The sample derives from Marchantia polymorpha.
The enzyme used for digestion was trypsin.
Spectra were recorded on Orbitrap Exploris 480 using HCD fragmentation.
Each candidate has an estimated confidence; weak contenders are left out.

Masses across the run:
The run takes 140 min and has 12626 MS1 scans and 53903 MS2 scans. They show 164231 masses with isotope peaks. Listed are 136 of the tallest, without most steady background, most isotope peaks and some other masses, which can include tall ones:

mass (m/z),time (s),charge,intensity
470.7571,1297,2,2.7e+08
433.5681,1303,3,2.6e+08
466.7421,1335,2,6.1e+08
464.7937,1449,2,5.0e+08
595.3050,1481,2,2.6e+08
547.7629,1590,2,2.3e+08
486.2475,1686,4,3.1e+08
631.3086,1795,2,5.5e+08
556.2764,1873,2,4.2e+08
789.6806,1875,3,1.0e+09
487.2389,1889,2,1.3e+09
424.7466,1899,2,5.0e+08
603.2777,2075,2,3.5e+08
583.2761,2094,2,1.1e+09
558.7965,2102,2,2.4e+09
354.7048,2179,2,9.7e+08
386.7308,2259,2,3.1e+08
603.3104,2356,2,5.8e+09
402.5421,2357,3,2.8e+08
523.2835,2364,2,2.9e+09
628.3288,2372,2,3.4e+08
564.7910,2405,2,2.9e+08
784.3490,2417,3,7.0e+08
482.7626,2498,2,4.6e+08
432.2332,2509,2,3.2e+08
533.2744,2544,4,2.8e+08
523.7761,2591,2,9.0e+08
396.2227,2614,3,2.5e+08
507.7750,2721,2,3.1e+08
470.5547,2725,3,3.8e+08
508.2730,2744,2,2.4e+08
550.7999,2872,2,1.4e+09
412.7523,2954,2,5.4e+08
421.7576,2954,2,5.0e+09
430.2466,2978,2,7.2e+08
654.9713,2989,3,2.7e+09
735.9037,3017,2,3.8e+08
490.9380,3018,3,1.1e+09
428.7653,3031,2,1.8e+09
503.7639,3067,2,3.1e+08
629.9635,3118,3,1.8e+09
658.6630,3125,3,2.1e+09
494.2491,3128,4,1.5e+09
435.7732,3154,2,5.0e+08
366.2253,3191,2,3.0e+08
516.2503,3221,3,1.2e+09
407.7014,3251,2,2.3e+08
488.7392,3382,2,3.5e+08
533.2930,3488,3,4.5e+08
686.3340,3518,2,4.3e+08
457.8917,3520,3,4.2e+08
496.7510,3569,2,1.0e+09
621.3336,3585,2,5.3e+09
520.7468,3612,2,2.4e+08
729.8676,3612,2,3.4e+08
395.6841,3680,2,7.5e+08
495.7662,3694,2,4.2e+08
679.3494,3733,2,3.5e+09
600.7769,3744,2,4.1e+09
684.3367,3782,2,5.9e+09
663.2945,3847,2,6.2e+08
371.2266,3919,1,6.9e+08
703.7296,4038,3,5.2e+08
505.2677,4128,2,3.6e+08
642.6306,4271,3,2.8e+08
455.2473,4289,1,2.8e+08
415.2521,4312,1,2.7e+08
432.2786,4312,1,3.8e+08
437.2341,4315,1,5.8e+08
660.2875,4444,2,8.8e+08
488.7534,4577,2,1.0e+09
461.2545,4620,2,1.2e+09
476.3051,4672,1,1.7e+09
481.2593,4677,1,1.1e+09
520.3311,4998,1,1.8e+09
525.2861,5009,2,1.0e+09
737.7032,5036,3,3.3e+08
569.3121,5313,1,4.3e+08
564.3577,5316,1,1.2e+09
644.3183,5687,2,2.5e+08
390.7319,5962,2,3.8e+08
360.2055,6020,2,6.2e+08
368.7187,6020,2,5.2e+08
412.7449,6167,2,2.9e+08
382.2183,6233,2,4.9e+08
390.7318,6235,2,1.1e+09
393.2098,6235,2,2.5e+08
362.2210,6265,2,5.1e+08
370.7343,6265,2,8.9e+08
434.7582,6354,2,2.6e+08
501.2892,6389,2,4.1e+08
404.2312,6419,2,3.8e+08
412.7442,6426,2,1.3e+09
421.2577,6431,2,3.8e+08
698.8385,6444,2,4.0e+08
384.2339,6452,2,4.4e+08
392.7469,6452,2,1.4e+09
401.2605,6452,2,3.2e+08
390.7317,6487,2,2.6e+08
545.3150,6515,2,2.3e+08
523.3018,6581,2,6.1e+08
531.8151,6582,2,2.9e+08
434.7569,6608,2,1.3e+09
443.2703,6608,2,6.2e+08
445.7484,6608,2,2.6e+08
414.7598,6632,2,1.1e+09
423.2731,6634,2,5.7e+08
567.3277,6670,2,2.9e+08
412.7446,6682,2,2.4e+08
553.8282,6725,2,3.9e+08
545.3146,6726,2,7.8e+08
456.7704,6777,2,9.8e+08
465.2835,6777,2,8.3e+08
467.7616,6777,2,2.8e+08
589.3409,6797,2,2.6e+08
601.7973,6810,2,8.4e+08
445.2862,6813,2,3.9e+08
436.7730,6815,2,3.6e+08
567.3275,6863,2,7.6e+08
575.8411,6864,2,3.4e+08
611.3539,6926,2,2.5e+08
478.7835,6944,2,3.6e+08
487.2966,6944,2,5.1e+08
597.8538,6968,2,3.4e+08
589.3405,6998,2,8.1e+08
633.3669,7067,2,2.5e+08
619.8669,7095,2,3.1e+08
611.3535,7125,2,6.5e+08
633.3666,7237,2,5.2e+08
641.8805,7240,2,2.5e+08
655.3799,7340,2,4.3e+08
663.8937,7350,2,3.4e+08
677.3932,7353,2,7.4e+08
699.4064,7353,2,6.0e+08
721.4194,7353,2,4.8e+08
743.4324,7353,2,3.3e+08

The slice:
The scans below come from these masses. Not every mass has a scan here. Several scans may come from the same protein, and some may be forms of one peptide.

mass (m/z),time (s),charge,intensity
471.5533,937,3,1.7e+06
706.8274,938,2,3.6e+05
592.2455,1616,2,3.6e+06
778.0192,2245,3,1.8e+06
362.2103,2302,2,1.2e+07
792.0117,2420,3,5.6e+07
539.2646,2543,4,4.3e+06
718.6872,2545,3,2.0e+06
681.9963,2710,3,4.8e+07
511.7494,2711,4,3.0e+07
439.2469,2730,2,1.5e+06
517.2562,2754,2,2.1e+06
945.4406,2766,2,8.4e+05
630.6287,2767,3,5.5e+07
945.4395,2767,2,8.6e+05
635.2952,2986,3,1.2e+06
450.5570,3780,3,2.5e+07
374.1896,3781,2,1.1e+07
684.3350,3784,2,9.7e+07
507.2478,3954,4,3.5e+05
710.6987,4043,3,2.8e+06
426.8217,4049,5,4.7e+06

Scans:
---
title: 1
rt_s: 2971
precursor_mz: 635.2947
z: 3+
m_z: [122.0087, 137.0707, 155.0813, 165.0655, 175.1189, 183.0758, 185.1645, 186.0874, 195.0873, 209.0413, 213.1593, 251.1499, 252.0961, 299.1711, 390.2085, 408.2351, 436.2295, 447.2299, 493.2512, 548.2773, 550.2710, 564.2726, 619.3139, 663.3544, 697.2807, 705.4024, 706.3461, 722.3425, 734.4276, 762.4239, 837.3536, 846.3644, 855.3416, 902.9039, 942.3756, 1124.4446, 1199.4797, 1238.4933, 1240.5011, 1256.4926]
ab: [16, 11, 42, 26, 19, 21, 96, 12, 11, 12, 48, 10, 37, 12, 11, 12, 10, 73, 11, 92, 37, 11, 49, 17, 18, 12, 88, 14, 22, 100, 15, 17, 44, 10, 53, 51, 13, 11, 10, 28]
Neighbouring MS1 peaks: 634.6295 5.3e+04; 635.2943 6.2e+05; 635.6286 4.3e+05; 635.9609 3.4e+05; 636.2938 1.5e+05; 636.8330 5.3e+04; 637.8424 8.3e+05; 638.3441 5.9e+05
Rank 1: VLGQLHGGP(+15.99)SSC(+45.99)SATGTNR [moderate, 75%]; else something unlisted [very weak, 25%]
Source protein: Protease 1 (P15636, Achromobacter lyticus), a common contaminant, if the peptide is right
Peak identities: 175.1189: y1, 185.1645: a2, 186.0874: GQ internal, 195.0873: HG internal, 213.1593: b2, 251.1499: LH internal, 299.1711: LGQ internal, 390.2085: y3, 436.2295: GQLH internal, 447.2299: y4, 548.2773: y5, 619.3139: y6, 697.2807: y14^2, 705.4024: b7, 706.3461: y7, 734.4276: a8, 762.4239: b8, 837.3536: y17-18^2, 846.3644: y17^2, 855.3416: y8, 902.9039: y18^2, 942.3756: y9, 1124.4446: y11-18, 1199.4797: y12, 1238.4933: y13-18, 1256.4926: y13

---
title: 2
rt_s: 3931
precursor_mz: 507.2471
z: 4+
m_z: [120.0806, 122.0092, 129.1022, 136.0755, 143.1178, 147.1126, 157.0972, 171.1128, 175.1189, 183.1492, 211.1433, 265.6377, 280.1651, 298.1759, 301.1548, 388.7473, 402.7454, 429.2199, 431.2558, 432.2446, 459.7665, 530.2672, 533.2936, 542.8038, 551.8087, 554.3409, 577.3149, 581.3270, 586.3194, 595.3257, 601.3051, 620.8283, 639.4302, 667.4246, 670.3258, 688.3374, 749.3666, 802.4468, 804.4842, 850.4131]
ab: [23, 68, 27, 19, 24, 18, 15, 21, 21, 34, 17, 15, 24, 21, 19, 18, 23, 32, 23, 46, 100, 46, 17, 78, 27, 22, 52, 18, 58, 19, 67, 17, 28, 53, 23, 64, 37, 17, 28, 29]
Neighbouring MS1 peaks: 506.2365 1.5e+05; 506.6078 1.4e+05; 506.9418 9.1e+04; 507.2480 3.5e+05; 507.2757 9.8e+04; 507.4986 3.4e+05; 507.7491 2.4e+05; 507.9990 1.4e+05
Rank 1: RVLGQLHGGPSSC(+45.99)SATGT(-18.01)NR [moderate, 75%]; else RVLGQLHGGPSSC(+45.99)SAT(-18.01)GTNR [very weak, 10%]; else something unlisted [very weak, 15%]
Source protein: Protease 1 (P15636, Achromobacter lyticus), a common contaminant
Peak identities (top candidate): 120.0806: b2-17^2, 143.1178: LG-28 internal, 171.1128: LG internal, 175.1189: y1, 265.6377: y5^2, 301.1548: y6^2, 402.7454: b7^2, 429.2199: y4, 431.2558: b8^2, 459.7665: b9^2, 530.2672: y5, 542.8038: b11-18^2, 551.8087: b11^2, 554.3409: b5, 586.3194: b12-18^2, 595.3257: b12^2, 601.3051: y6, 639.4302: a6, 667.4246: b6, 670.3258: y7-18, 688.3374: y7, 804.4842: b7

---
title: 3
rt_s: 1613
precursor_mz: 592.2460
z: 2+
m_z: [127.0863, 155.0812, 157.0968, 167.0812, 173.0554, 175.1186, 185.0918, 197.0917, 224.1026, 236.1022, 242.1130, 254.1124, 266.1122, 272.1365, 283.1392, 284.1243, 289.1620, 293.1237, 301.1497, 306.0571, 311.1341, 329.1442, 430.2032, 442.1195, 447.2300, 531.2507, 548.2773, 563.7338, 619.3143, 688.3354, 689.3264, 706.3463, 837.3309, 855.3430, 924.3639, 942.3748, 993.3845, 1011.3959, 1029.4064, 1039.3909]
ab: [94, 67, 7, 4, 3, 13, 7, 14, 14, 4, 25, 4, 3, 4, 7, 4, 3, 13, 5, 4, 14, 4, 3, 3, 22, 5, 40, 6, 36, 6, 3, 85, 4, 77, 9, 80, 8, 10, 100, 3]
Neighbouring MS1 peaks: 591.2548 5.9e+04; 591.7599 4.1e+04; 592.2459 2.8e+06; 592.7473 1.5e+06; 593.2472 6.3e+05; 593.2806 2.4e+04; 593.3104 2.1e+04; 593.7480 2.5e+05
Rank 1: GPSSC(+45.99)SATGTNR [very strong, 99%]
Source protein: Protease 1 (P15636, Achromobacter lyticus), a common contaminant
Peak identities: 127.0863: a2, 155.0812: b2, 157.0968: PS-28 internal, 167.0812: PS-18 internal, 175.1186: y1, 185.0918: PS internal, 224.1026: b3-18, 242.1130: b3, 272.1365: y2-17, 289.1620: y2, 301.1497: a4, 311.1341: b4-18, 329.1442: b4, 430.2032: y4-17, 447.2300: y4, 531.2507: y5-17, 548.2773: y5, 563.7338: y11^2, 619.3143: y6, 688.3354: y7-18, 689.3264: y7-17, 706.3463: y7, 837.3309: y8-18, 855.3430: y8, 924.3639: y9-18, 942.3748: y9, 1011.3959: y10-18, 1029.4064: y10

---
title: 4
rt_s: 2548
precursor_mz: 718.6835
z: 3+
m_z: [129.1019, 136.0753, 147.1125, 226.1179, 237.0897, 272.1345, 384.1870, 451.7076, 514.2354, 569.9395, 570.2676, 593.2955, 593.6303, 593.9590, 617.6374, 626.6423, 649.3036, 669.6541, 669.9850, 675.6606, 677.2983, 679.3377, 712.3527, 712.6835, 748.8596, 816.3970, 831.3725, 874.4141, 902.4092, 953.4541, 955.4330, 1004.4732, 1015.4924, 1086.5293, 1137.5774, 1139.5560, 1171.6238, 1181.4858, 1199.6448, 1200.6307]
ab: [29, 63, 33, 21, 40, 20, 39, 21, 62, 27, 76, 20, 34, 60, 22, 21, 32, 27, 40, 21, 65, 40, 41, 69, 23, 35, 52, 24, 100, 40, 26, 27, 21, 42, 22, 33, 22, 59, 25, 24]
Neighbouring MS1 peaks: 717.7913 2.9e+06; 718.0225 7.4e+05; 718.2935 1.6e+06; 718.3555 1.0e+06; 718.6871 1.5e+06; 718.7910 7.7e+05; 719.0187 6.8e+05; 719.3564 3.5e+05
Rank 1: RDQNYPGAIAIHHPNVAEK, carrying an aluminium ion in place of three protons (+23.958 Da) at an undetermined site [strong, 90%]
Source protein: Protease 1 (P15636, Achromobacter lyticus), a common contaminant
Peak identities: 129.1019: y1-18, 136.0753: immonium Y, 147.1125: y1, 226.1179: PGA internal, 272.1345: b2, 451.7076: b8^2, 514.2354: b4, 649.3036: a5, 677.2983: b5, 712.6835: prec-18^3, 831.3725: b7, 874.4141: a8, 902.4092: b8, 955.4330: y8, 1004.4732: b18^2, 1015.4924: b9, 1086.5293: b10, 1139.5560: y10

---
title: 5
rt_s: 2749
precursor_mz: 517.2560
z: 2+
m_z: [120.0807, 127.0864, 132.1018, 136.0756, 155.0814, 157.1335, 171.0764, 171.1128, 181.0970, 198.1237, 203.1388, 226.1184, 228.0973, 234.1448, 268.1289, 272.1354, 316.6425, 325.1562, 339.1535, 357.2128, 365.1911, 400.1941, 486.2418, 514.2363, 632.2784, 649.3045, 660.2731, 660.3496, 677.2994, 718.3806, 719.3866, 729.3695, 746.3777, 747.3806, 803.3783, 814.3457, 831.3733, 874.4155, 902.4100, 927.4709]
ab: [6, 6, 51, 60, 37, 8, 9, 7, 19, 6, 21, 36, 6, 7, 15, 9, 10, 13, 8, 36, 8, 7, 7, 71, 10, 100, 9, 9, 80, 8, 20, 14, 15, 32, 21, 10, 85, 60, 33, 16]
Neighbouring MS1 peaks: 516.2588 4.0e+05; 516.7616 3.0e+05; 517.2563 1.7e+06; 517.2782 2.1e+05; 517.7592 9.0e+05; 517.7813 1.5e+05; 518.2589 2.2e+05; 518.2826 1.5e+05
Against scan 4, the neutral mass is about 1120.53 Da lighter. The peaks in common include that scan's b2, b4, b5, b7 and b8.
Rank 1: RDQNYPGAI [very strong, 99%]
Source protein: Protease 1 (P15636, Achromobacter lyticus), a common contaminant
Peak identities: 127.0864: PG-28 internal, 132.1018: y1, 136.0756: immonium Y, 155.0814: PG internal, 203.1388: y2, 226.1184: PGA internal, 272.1354: b2, 339.1535: b5^2, 357.2128: y4, 400.1941: b3, 486.2418: a4, 514.2363: b4, 649.3045: a5, 660.2731: b5-17, 677.2994: b5, 803.3783: a7, 814.3457: b7-17, 831.3733: b7, 874.4155: a8, 902.4100: b8

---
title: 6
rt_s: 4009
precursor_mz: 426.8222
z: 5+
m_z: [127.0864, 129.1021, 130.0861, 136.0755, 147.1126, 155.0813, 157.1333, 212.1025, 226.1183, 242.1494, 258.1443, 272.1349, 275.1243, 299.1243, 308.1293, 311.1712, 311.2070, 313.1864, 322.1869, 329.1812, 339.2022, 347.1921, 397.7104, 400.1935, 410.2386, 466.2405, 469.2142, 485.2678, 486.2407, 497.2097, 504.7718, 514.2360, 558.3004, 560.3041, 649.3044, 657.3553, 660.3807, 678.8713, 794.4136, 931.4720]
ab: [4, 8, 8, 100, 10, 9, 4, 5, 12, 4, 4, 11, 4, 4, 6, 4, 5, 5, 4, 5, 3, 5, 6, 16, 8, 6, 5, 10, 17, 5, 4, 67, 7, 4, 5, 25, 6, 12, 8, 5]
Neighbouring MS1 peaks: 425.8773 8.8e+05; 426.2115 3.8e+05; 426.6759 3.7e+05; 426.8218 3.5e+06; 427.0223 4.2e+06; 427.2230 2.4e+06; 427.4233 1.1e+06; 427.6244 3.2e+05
Compared with scan 4, this peptide measures about 23.95 Da lighter. The peaks in common include scan 4's b2, b4 and y1. Moved by the same mass: that scan's y8 to 931.4720.
Rank 1: RDQNYPGAIAIHHPNVAEK [very strong, 99%]
Source protein: Protease 1 (P15636, Achromobacter lyticus), a common contaminant
Peak identities: 127.0864: PG-28 internal, 129.1021: y1-18, 130.0861: y1-17, 136.0755: immonium Y, 147.1126: y1, 155.0813: PG internal, 212.1025: PN internal, 226.1183: PGA internal, 242.1494: GAI internal, 258.1443: y2-18, 272.1349: b2, 275.1243: HH internal, 311.1712: PNV internal, 313.1864: GAIA internal, 322.1869: AIH internal, 329.1812: y6^2, 339.2022: PGAI internal, 347.1921: y3, 397.7104: y7^2, 400.1935: b3, 410.2386: PGAIA internal, 466.2405: y8^2, 485.2678: y14^3, 486.2407: a4, 497.2097: b4-17, 514.2360: b4, 558.3004: y10^2, 560.3041: y5, 657.3553: y6, 678.8713: y13^2, 794.4136: y7, 931.4720: y8

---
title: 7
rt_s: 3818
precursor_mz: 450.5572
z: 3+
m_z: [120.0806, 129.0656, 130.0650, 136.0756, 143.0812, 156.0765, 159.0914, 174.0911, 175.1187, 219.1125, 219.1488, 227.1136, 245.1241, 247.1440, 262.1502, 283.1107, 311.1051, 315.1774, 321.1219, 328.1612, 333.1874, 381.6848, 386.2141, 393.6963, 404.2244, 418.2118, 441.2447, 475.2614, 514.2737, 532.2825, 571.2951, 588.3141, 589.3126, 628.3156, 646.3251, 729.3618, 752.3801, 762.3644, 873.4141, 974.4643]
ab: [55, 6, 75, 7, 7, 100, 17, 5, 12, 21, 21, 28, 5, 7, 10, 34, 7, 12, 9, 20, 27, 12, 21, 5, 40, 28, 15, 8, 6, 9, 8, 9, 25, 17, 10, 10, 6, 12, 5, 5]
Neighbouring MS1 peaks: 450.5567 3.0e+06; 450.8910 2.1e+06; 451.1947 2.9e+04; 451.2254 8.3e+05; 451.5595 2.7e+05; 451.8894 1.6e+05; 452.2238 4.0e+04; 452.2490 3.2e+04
Rank 1: unassigned

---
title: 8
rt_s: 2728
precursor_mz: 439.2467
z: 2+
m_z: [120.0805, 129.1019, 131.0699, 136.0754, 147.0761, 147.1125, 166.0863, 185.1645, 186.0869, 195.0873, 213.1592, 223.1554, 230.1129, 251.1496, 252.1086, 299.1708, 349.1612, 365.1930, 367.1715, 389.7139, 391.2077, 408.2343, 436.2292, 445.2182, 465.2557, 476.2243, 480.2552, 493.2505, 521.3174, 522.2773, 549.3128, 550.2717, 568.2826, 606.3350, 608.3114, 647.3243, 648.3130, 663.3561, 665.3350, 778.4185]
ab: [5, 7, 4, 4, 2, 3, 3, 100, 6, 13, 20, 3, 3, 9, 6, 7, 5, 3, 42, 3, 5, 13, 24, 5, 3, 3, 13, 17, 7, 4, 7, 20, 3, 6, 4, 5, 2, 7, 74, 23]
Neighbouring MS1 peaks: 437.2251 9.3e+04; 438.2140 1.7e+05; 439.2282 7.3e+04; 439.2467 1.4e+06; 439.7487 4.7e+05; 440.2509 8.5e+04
Rank 1: VLGQLHGGP [very strong, 99%]
Source protein: Protease 1 (P15636, Achromobacter lyticus), a common contaminant
Peak identities: 185.1645: a2, 186.0869: GQ internal, 195.0873: HG internal, 213.1592: b2, 223.1554: LH-28 internal, 230.1129: y3, 251.1496: LH internal, 252.1086: HGG internal, 299.1708: LGQ internal, 349.1612: y4-18, 365.1930: LHGG internal, 367.1715: y4, 389.7139: y8^2, 436.2292: GQLH internal, 480.2552: y5, 608.3114: y6, 648.3130: y7-17, 665.3350: y7, 778.4185: y8

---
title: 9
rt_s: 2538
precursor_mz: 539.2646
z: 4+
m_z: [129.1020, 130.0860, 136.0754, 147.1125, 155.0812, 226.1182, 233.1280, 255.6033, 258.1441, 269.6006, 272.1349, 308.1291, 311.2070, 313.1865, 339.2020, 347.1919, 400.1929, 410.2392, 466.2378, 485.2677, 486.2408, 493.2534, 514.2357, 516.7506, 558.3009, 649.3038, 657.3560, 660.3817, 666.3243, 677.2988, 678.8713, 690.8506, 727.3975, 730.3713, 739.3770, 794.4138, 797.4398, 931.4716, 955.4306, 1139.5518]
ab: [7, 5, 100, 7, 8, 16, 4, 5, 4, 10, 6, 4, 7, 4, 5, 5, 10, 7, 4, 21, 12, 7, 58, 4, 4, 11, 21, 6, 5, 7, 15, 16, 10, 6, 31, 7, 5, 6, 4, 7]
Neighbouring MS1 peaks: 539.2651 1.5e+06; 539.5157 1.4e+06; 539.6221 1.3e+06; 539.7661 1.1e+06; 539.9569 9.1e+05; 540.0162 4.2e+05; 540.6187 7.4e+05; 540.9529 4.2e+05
Rank 1: unassigned

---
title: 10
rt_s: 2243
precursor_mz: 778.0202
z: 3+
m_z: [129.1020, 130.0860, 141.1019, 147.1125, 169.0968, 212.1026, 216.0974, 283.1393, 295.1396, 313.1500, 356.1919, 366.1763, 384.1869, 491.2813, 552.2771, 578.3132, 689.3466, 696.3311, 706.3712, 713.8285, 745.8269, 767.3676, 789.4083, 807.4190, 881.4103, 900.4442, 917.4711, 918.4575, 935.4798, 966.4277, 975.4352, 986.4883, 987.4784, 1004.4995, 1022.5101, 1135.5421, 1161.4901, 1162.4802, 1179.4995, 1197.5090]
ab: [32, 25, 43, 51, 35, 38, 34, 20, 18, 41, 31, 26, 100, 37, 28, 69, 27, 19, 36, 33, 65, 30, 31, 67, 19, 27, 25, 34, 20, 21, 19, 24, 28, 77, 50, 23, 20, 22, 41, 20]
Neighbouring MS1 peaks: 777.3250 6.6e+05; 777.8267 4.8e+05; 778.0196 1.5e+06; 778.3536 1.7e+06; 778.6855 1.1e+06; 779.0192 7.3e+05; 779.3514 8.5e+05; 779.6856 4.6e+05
Rank 1: unassigned

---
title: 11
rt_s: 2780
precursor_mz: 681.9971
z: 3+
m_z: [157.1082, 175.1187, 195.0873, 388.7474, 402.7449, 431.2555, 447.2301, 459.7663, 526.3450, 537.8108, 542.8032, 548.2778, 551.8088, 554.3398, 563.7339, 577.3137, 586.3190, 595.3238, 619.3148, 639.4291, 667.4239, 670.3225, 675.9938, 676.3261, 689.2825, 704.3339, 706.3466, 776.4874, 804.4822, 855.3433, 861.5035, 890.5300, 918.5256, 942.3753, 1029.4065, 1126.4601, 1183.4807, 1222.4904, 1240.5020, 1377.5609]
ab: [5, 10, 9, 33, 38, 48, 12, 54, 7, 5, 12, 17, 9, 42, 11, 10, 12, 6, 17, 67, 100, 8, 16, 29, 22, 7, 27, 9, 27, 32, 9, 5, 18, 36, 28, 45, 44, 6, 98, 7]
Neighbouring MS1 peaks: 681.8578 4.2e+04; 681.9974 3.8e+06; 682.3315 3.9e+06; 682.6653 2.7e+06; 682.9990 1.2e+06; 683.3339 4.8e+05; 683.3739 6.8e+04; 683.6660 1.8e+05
Against scan 3, this peptide measures about 860.49 Da heavier. The peaks in common include that scan's y4, y5, y6, y7, y8, y9, y10 and y11^2.
Rank 1: RVLGQLHGGPSSC(+45.99)SATGTNR [very strong, 99%]
Source protein: Protease 1 (P15636, Achromobacter lyticus), a common contaminant
Peak identities: 157.1082: y1-18, 175.1187: y1, 195.0873: HG internal, 402.7449: b7^2, 431.2555: b8^2, 447.2301: y4, 459.7663: b9^2, 526.3450: a5, 542.8032: b11-18^2, 548.2778: y5, 551.8088: b11^2, 554.3398: b5, 563.7339: y11^2, 586.3190: b12-18^2, 595.3238: b12^2, 619.3148: y6, 639.4291: a6, 667.4239: b6, 675.9938: prec-18^3, 676.3261: prec-17^3, 689.2825: y14^2, 704.3339: b14-18^2, 706.3466: y7, 776.4874: a7, 804.4822: b7, 855.3433: y8, 861.5035: b8, 890.5300: a9, 918.5256: b9, 942.3753: y9, 1029.4065: y10, 1126.4601: y11, 1183.4807: y12, 1222.4904: y13-18, 1240.5020: y13, 1377.5609: y14

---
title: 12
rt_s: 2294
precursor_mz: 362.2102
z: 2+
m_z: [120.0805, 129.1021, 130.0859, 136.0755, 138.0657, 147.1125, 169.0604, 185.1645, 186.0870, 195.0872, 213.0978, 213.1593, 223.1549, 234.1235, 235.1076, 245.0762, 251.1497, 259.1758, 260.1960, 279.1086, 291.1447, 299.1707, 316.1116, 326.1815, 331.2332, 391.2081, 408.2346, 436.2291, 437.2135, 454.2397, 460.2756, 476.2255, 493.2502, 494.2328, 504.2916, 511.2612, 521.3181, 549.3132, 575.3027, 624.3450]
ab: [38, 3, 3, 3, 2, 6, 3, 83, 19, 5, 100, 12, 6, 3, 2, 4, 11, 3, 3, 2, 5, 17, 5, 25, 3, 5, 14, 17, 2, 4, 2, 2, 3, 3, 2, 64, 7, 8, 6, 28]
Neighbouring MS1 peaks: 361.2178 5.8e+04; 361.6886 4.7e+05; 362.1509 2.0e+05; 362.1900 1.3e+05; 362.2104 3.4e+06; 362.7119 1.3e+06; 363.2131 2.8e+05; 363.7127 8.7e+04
Against scan 8, the neutral mass is about 154.07 Da lighter. Shared peaks include that scan's b2. Shifted by that mass: that scan's y4 to 213.0978 (y2 here), y5 to 326.1815 (y3 here), y6 to 454.2397 (y4 here), y7 to 511.2612 (y5 here), y8 to 624.3450 (y6 here).
Rank 1: VLGQLHG [very strong, 99%]
Source protein: Protease 1 (P15636, Achromobacter lyticus), a common contaminant
Peak identities: 185.1645: a2, 186.0870: GQ internal, 195.0872: y2-18, 213.0978: y2, 213.1593: b2, 223.1549: LH-28 internal, 251.1497: LH internal, 299.1707: LGQ internal, 326.1815: y3, 436.2291: y4-18, 437.2135: y4-17, 454.2397: y4, 494.2328: y5-17, 511.2612: y5, 624.3450: y6

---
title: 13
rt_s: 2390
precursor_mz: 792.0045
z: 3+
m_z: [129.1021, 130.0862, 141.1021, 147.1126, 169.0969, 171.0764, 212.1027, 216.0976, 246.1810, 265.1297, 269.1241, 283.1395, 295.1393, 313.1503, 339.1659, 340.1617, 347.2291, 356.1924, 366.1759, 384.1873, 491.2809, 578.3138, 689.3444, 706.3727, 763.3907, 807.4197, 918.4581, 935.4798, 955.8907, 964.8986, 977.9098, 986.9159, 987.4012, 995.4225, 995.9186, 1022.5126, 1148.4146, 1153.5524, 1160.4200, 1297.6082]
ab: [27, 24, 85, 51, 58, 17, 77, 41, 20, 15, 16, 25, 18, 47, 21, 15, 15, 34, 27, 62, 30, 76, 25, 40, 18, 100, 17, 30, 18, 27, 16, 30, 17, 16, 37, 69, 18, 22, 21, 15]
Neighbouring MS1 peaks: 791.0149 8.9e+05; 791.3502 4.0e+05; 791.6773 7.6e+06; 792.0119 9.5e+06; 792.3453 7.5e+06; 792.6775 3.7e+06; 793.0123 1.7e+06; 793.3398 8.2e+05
Rank 1: APNTPASGANGDGSMSQTQSGSTVK, carrying an aluminium ion in place of three protons (+23.958 Da) at an undetermined site [strong, 90%]
Source protein: Protease 1 (P15636, Achromobacter lyticus), a common contaminant
Peak identities: 129.1021: y1-18, 130.0862: y1-17, 141.1021: a2, 147.1126: y1, 169.0969: b2, 212.1027: PN internal, 216.0976: NT internal, 246.1810: y2, 265.1297: b3-18, 283.1395: b3, 295.1393: PNT-18 internal, 313.1503: PNT internal, 347.2291: y3, 356.1924: a4, 366.1759: b4-18, 384.1873: b4, 491.2809: y5, 578.3138: y6, 689.3444: y7-17, 706.3727: y7, 807.4197: y8, 918.4581: y9-17, 935.4798: y9, 986.9159: y21-18^2, 987.4012: y21-17^2, 995.9186: y21^2, 1022.5126: y10, 1153.5524: y11, 1297.6082: y13

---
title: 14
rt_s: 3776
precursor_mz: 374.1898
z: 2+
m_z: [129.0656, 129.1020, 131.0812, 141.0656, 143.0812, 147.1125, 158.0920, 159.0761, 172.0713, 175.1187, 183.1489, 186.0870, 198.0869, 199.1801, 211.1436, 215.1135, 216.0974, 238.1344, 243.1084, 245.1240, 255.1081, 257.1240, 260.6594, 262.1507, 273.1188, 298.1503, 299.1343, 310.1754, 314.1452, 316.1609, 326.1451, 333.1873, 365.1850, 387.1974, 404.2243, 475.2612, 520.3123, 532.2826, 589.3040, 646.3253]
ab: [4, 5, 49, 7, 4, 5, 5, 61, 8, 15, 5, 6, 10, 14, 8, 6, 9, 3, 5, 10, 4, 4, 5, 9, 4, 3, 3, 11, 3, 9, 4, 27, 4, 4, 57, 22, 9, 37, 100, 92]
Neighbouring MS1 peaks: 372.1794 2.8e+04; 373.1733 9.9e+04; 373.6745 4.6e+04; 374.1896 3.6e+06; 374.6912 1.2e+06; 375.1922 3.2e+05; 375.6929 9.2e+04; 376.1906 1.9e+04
Rank 1: TGGGAAASR [very strong, 99%]
Source protein: Protease 1 (P15636, Achromobacter lyticus), a common contaminant
Peak identities: 129.0656: GA internal, 131.0812: a2, 141.0656: b2-18, 143.0812: AA internal, 158.0920: y1-17, 159.0761: b2, 172.0713: GGG internal, 175.1187: y1, 186.0870: GGA internal, 198.0869: b3-18, 216.0974: b3, 238.1344: y5^2, 243.1084: GGGA internal, 245.1240: y2-17, 255.1081: b4-18, 257.1240: GGAA internal, 262.1507: y2, 273.1188: b4, 316.1609: y3-17, 326.1451: b5-18, 333.1873: y3, 365.1850: prec-18^2, 387.1974: y4-17, 404.2243: y4, 475.2612: y5, 532.2826: y6, 589.3040: y7, 646.3253: y8

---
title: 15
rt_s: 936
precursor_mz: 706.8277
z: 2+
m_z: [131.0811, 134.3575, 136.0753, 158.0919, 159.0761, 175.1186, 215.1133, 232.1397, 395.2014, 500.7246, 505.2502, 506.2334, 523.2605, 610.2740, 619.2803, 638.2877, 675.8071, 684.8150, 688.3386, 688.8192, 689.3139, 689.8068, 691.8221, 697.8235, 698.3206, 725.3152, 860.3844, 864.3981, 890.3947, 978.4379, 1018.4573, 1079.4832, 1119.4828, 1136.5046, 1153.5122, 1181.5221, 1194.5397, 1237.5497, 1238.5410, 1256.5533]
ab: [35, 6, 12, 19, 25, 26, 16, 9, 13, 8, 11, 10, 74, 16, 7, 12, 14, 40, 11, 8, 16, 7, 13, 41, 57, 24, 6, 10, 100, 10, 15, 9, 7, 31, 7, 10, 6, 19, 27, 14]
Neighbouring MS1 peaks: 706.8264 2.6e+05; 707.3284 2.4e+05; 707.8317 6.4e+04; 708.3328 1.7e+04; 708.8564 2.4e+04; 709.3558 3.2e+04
Rank 1: SATGTNRSDQYGR [very strong, 99%]
Source protein: Protease 1 (P15636, Achromobacter lyticus), a common contaminant
Peak identities: 131.0811: a2, 136.0753: immonium Y, 158.0919: y1-17, 159.0761: b2, 175.1186: y1, 215.1133: y2-17, 232.1397: y2, 395.2014: y3, 500.7246: b10-18^2, 505.2502: y4-18, 506.2334: y4-17, 523.2605: y4, 619.2803: y11-17^2, 638.2877: y5, 688.3386: b7, 697.8235: prec-18^2, 698.3206: prec-17^2, 725.3152: y6, 864.3981: y7-17, 890.3947: b9, 978.4379: y8-17, 1018.4573: b10, 1079.4832: y9-17, 1136.5046: y10-17, 1153.5122: y10, 1181.5221: b11, 1237.5497: y11-17, 1238.5410: b12

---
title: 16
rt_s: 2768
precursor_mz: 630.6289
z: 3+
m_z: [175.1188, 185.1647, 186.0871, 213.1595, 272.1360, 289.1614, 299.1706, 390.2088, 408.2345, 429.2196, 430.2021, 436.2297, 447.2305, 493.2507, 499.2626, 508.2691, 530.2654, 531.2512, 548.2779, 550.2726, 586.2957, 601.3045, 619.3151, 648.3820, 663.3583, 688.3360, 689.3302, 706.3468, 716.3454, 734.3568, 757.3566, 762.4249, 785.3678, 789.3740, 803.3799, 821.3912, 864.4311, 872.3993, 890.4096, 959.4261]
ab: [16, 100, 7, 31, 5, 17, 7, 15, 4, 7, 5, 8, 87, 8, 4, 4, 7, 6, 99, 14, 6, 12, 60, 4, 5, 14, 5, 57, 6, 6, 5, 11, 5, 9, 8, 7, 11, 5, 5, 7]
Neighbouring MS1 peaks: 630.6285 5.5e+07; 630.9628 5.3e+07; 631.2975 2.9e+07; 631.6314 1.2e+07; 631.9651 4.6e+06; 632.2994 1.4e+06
Compared with scan 11, this peptide measures about 154.10 Da lighter. Shared peaks include scan 11's y1, y4, y5, y6 and y7.
Rank 1: VLGQLHGGPSSC(+47.98)SATGTNR [strong, 85%]; else something unlisted [very weak, 15%]
Source protein: Protease 1 (P15636, Achromobacter lyticus), a common contaminant
Peak identities: 175.1188: y1, 185.1647: a2, 186.0871: GQ internal, 213.1595: b2, 272.1360: y2-17, 289.1614: y2, 299.1706: LGQ internal, 390.2088: y3, 429.2196: y4-18, 430.2021: y4-17, 436.2297: GQLH internal, 447.2305: y4, 508.2691: b11-18^2, 530.2654: y5-18, 531.2512: y5-17, 548.2779: y5, 601.3045: y6-18, 619.3151: y6, 648.3820: b6, 688.3360: y7-18, 706.3468: y7, 762.4249: b8

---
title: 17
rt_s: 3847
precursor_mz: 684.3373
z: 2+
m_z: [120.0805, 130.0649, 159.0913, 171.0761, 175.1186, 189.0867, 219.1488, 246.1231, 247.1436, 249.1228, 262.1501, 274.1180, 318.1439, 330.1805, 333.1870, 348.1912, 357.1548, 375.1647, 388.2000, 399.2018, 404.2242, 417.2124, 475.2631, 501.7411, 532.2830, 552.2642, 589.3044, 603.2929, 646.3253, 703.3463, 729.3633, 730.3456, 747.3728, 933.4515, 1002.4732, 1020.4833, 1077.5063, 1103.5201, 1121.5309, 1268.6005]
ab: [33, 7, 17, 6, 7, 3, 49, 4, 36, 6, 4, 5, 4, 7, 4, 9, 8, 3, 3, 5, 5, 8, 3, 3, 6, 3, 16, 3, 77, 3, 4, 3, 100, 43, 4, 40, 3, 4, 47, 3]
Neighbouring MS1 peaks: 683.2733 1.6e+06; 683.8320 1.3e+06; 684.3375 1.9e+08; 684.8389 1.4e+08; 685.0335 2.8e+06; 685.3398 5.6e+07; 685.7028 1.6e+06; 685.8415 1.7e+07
Against scan 14, this peptide measures about 620.30 Da heavier. The peaks in common include scan 14's y1, y2, y3, y4, y5, y6, y7 and y8.
Rank 1: VFTSWTGGGAAASR [very strong, 99%]
Source protein: Protease 1 (P15636, Achromobacter lyticus), a common contaminant
Peak identities: 120.0805: immonium F, 159.0913: immonium W, 171.0761: TS-18 internal, 175.1186: y1, 189.0867: TS internal, 219.1488: a2, 246.1231: SW-28 internal, 247.1436: b2, 249.1228: FT internal, 262.1501: y2, 274.1180: SW internal, 330.1805: b3-18, 333.1870: y3, 348.1912: b3, 357.1548: TSW-18 internal, 375.1647: TSW internal, 404.2242: y4, 417.2124: b4-18, 475.2631: y5, 501.7411: y11-18^2, 532.2830: y6, 552.2642: y12-18^2, 589.3044: y7, 603.2929: b5-18, 646.3253: y8, 729.3633: y9-18, 730.3456: y9-17, 747.3728: y9, 933.4515: y10, 1002.4732: y11-18, 1020.4833: y11, 1103.5201: y12-18, 1121.5309: y12, 1268.6005: y13

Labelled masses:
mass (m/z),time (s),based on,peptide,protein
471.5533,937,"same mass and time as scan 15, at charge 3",SATGTNRSDQYGR,"Protease 1 (P15636) of Achromobacter lyticus, a contaminant"
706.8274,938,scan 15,SATGTNRSDQYGR,"Protease 1 (P15636) of Achromobacter lyticus, a contaminant"
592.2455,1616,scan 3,GPSSC(+45.99)SATGTNR,"Protease 1 (P15636) of Achromobacter lyticus, a contaminant"
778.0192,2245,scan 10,no label,-
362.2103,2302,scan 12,VLGQLHG,"Protease 1 (P15636) of Achromobacter lyticus, a contaminant"
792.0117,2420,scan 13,APNTPASGANGDGSMSQTQSGSTVK + an aluminium ion in place of three protons (+23.958 Da) (site open),"Protease 1 (P15636) of Achromobacter lyticus, a contaminant"
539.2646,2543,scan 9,no label,-
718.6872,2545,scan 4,"RDQNYPGAIAIHHPNVAEK plus an aluminium ion in place of three protons (+23.958 Da), site not determined","Protease 1 (P15636) of Achromobacter lyticus, a contaminant"
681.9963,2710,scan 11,RVLGQLHGGPSSC(+45.99)SATGTNR,"Protease 1 (P15636) of Achromobacter lyticus, a contaminant"
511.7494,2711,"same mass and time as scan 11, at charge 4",RVLGQLHGGPSSC(+45.99)SATGTNR,"Protease 1 (P15636) of Achromobacter lyticus, a contaminant"
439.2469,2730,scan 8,VLGQLHGGP,"Protease 1 (P15636) of Achromobacter lyticus, a contaminant"
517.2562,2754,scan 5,RDQNYPGAI,"Protease 1 (P15636) of Achromobacter lyticus, a contaminant"
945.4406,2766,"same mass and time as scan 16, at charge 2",VLGQLHGGPSSC(+47.98)SATGTNR,"Protease 1 (P15636) of Achromobacter lyticus, a contaminant"
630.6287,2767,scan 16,VLGQLHGGPSSC(+47.98)SATGTNR,"Protease 1 (P15636) of Achromobacter lyticus, a contaminant"
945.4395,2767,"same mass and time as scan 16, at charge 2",VLGQLHGGPSSC(+47.98)SATGTNR,"Protease 1 (P15636) of Achromobacter lyticus, a contaminant"
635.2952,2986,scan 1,VLGQLHGGP(+15.99)SSC(+45.99)SATGTNR (uncertain),"Protease 1 (P15636) of Achromobacter lyticus, a contaminant, if the peptide is right"
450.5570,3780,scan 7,no label,-
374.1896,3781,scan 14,TGGGAAASR,"Protease 1 (P15636) of Achromobacter lyticus, a contaminant"
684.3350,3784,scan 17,VFTSWTGGGAAASR,"Protease 1 (P15636) of Achromobacter lyticus, a contaminant"
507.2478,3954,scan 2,RVLGQLHGGPSSC(+45.99)SATGT(-18.01)NR (site uncertain),"Protease 1 (P15636) of Achromobacter lyticus, a contaminant"
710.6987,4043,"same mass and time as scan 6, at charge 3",RDQNYPGAIAIHHPNVAEK,"Protease 1 (P15636) of Achromobacter lyticus, a contaminant"
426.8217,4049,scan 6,RDQNYPGAIAIHHPNVAEK,"Protease 1 (P15636) of Achromobacter lyticus, a contaminant"

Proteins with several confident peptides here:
- Scans 2, 3, 4, 5, 6, 8, 11, 12, 13, 14, 15, 16 and 17: 11 peptides of Protease 1 (P15636, Achromobacter lyticus), a common contaminant. These scans cover residues 287-311, 342-360 and 409-448 of its 653 residues. Scan 1 may belong here too.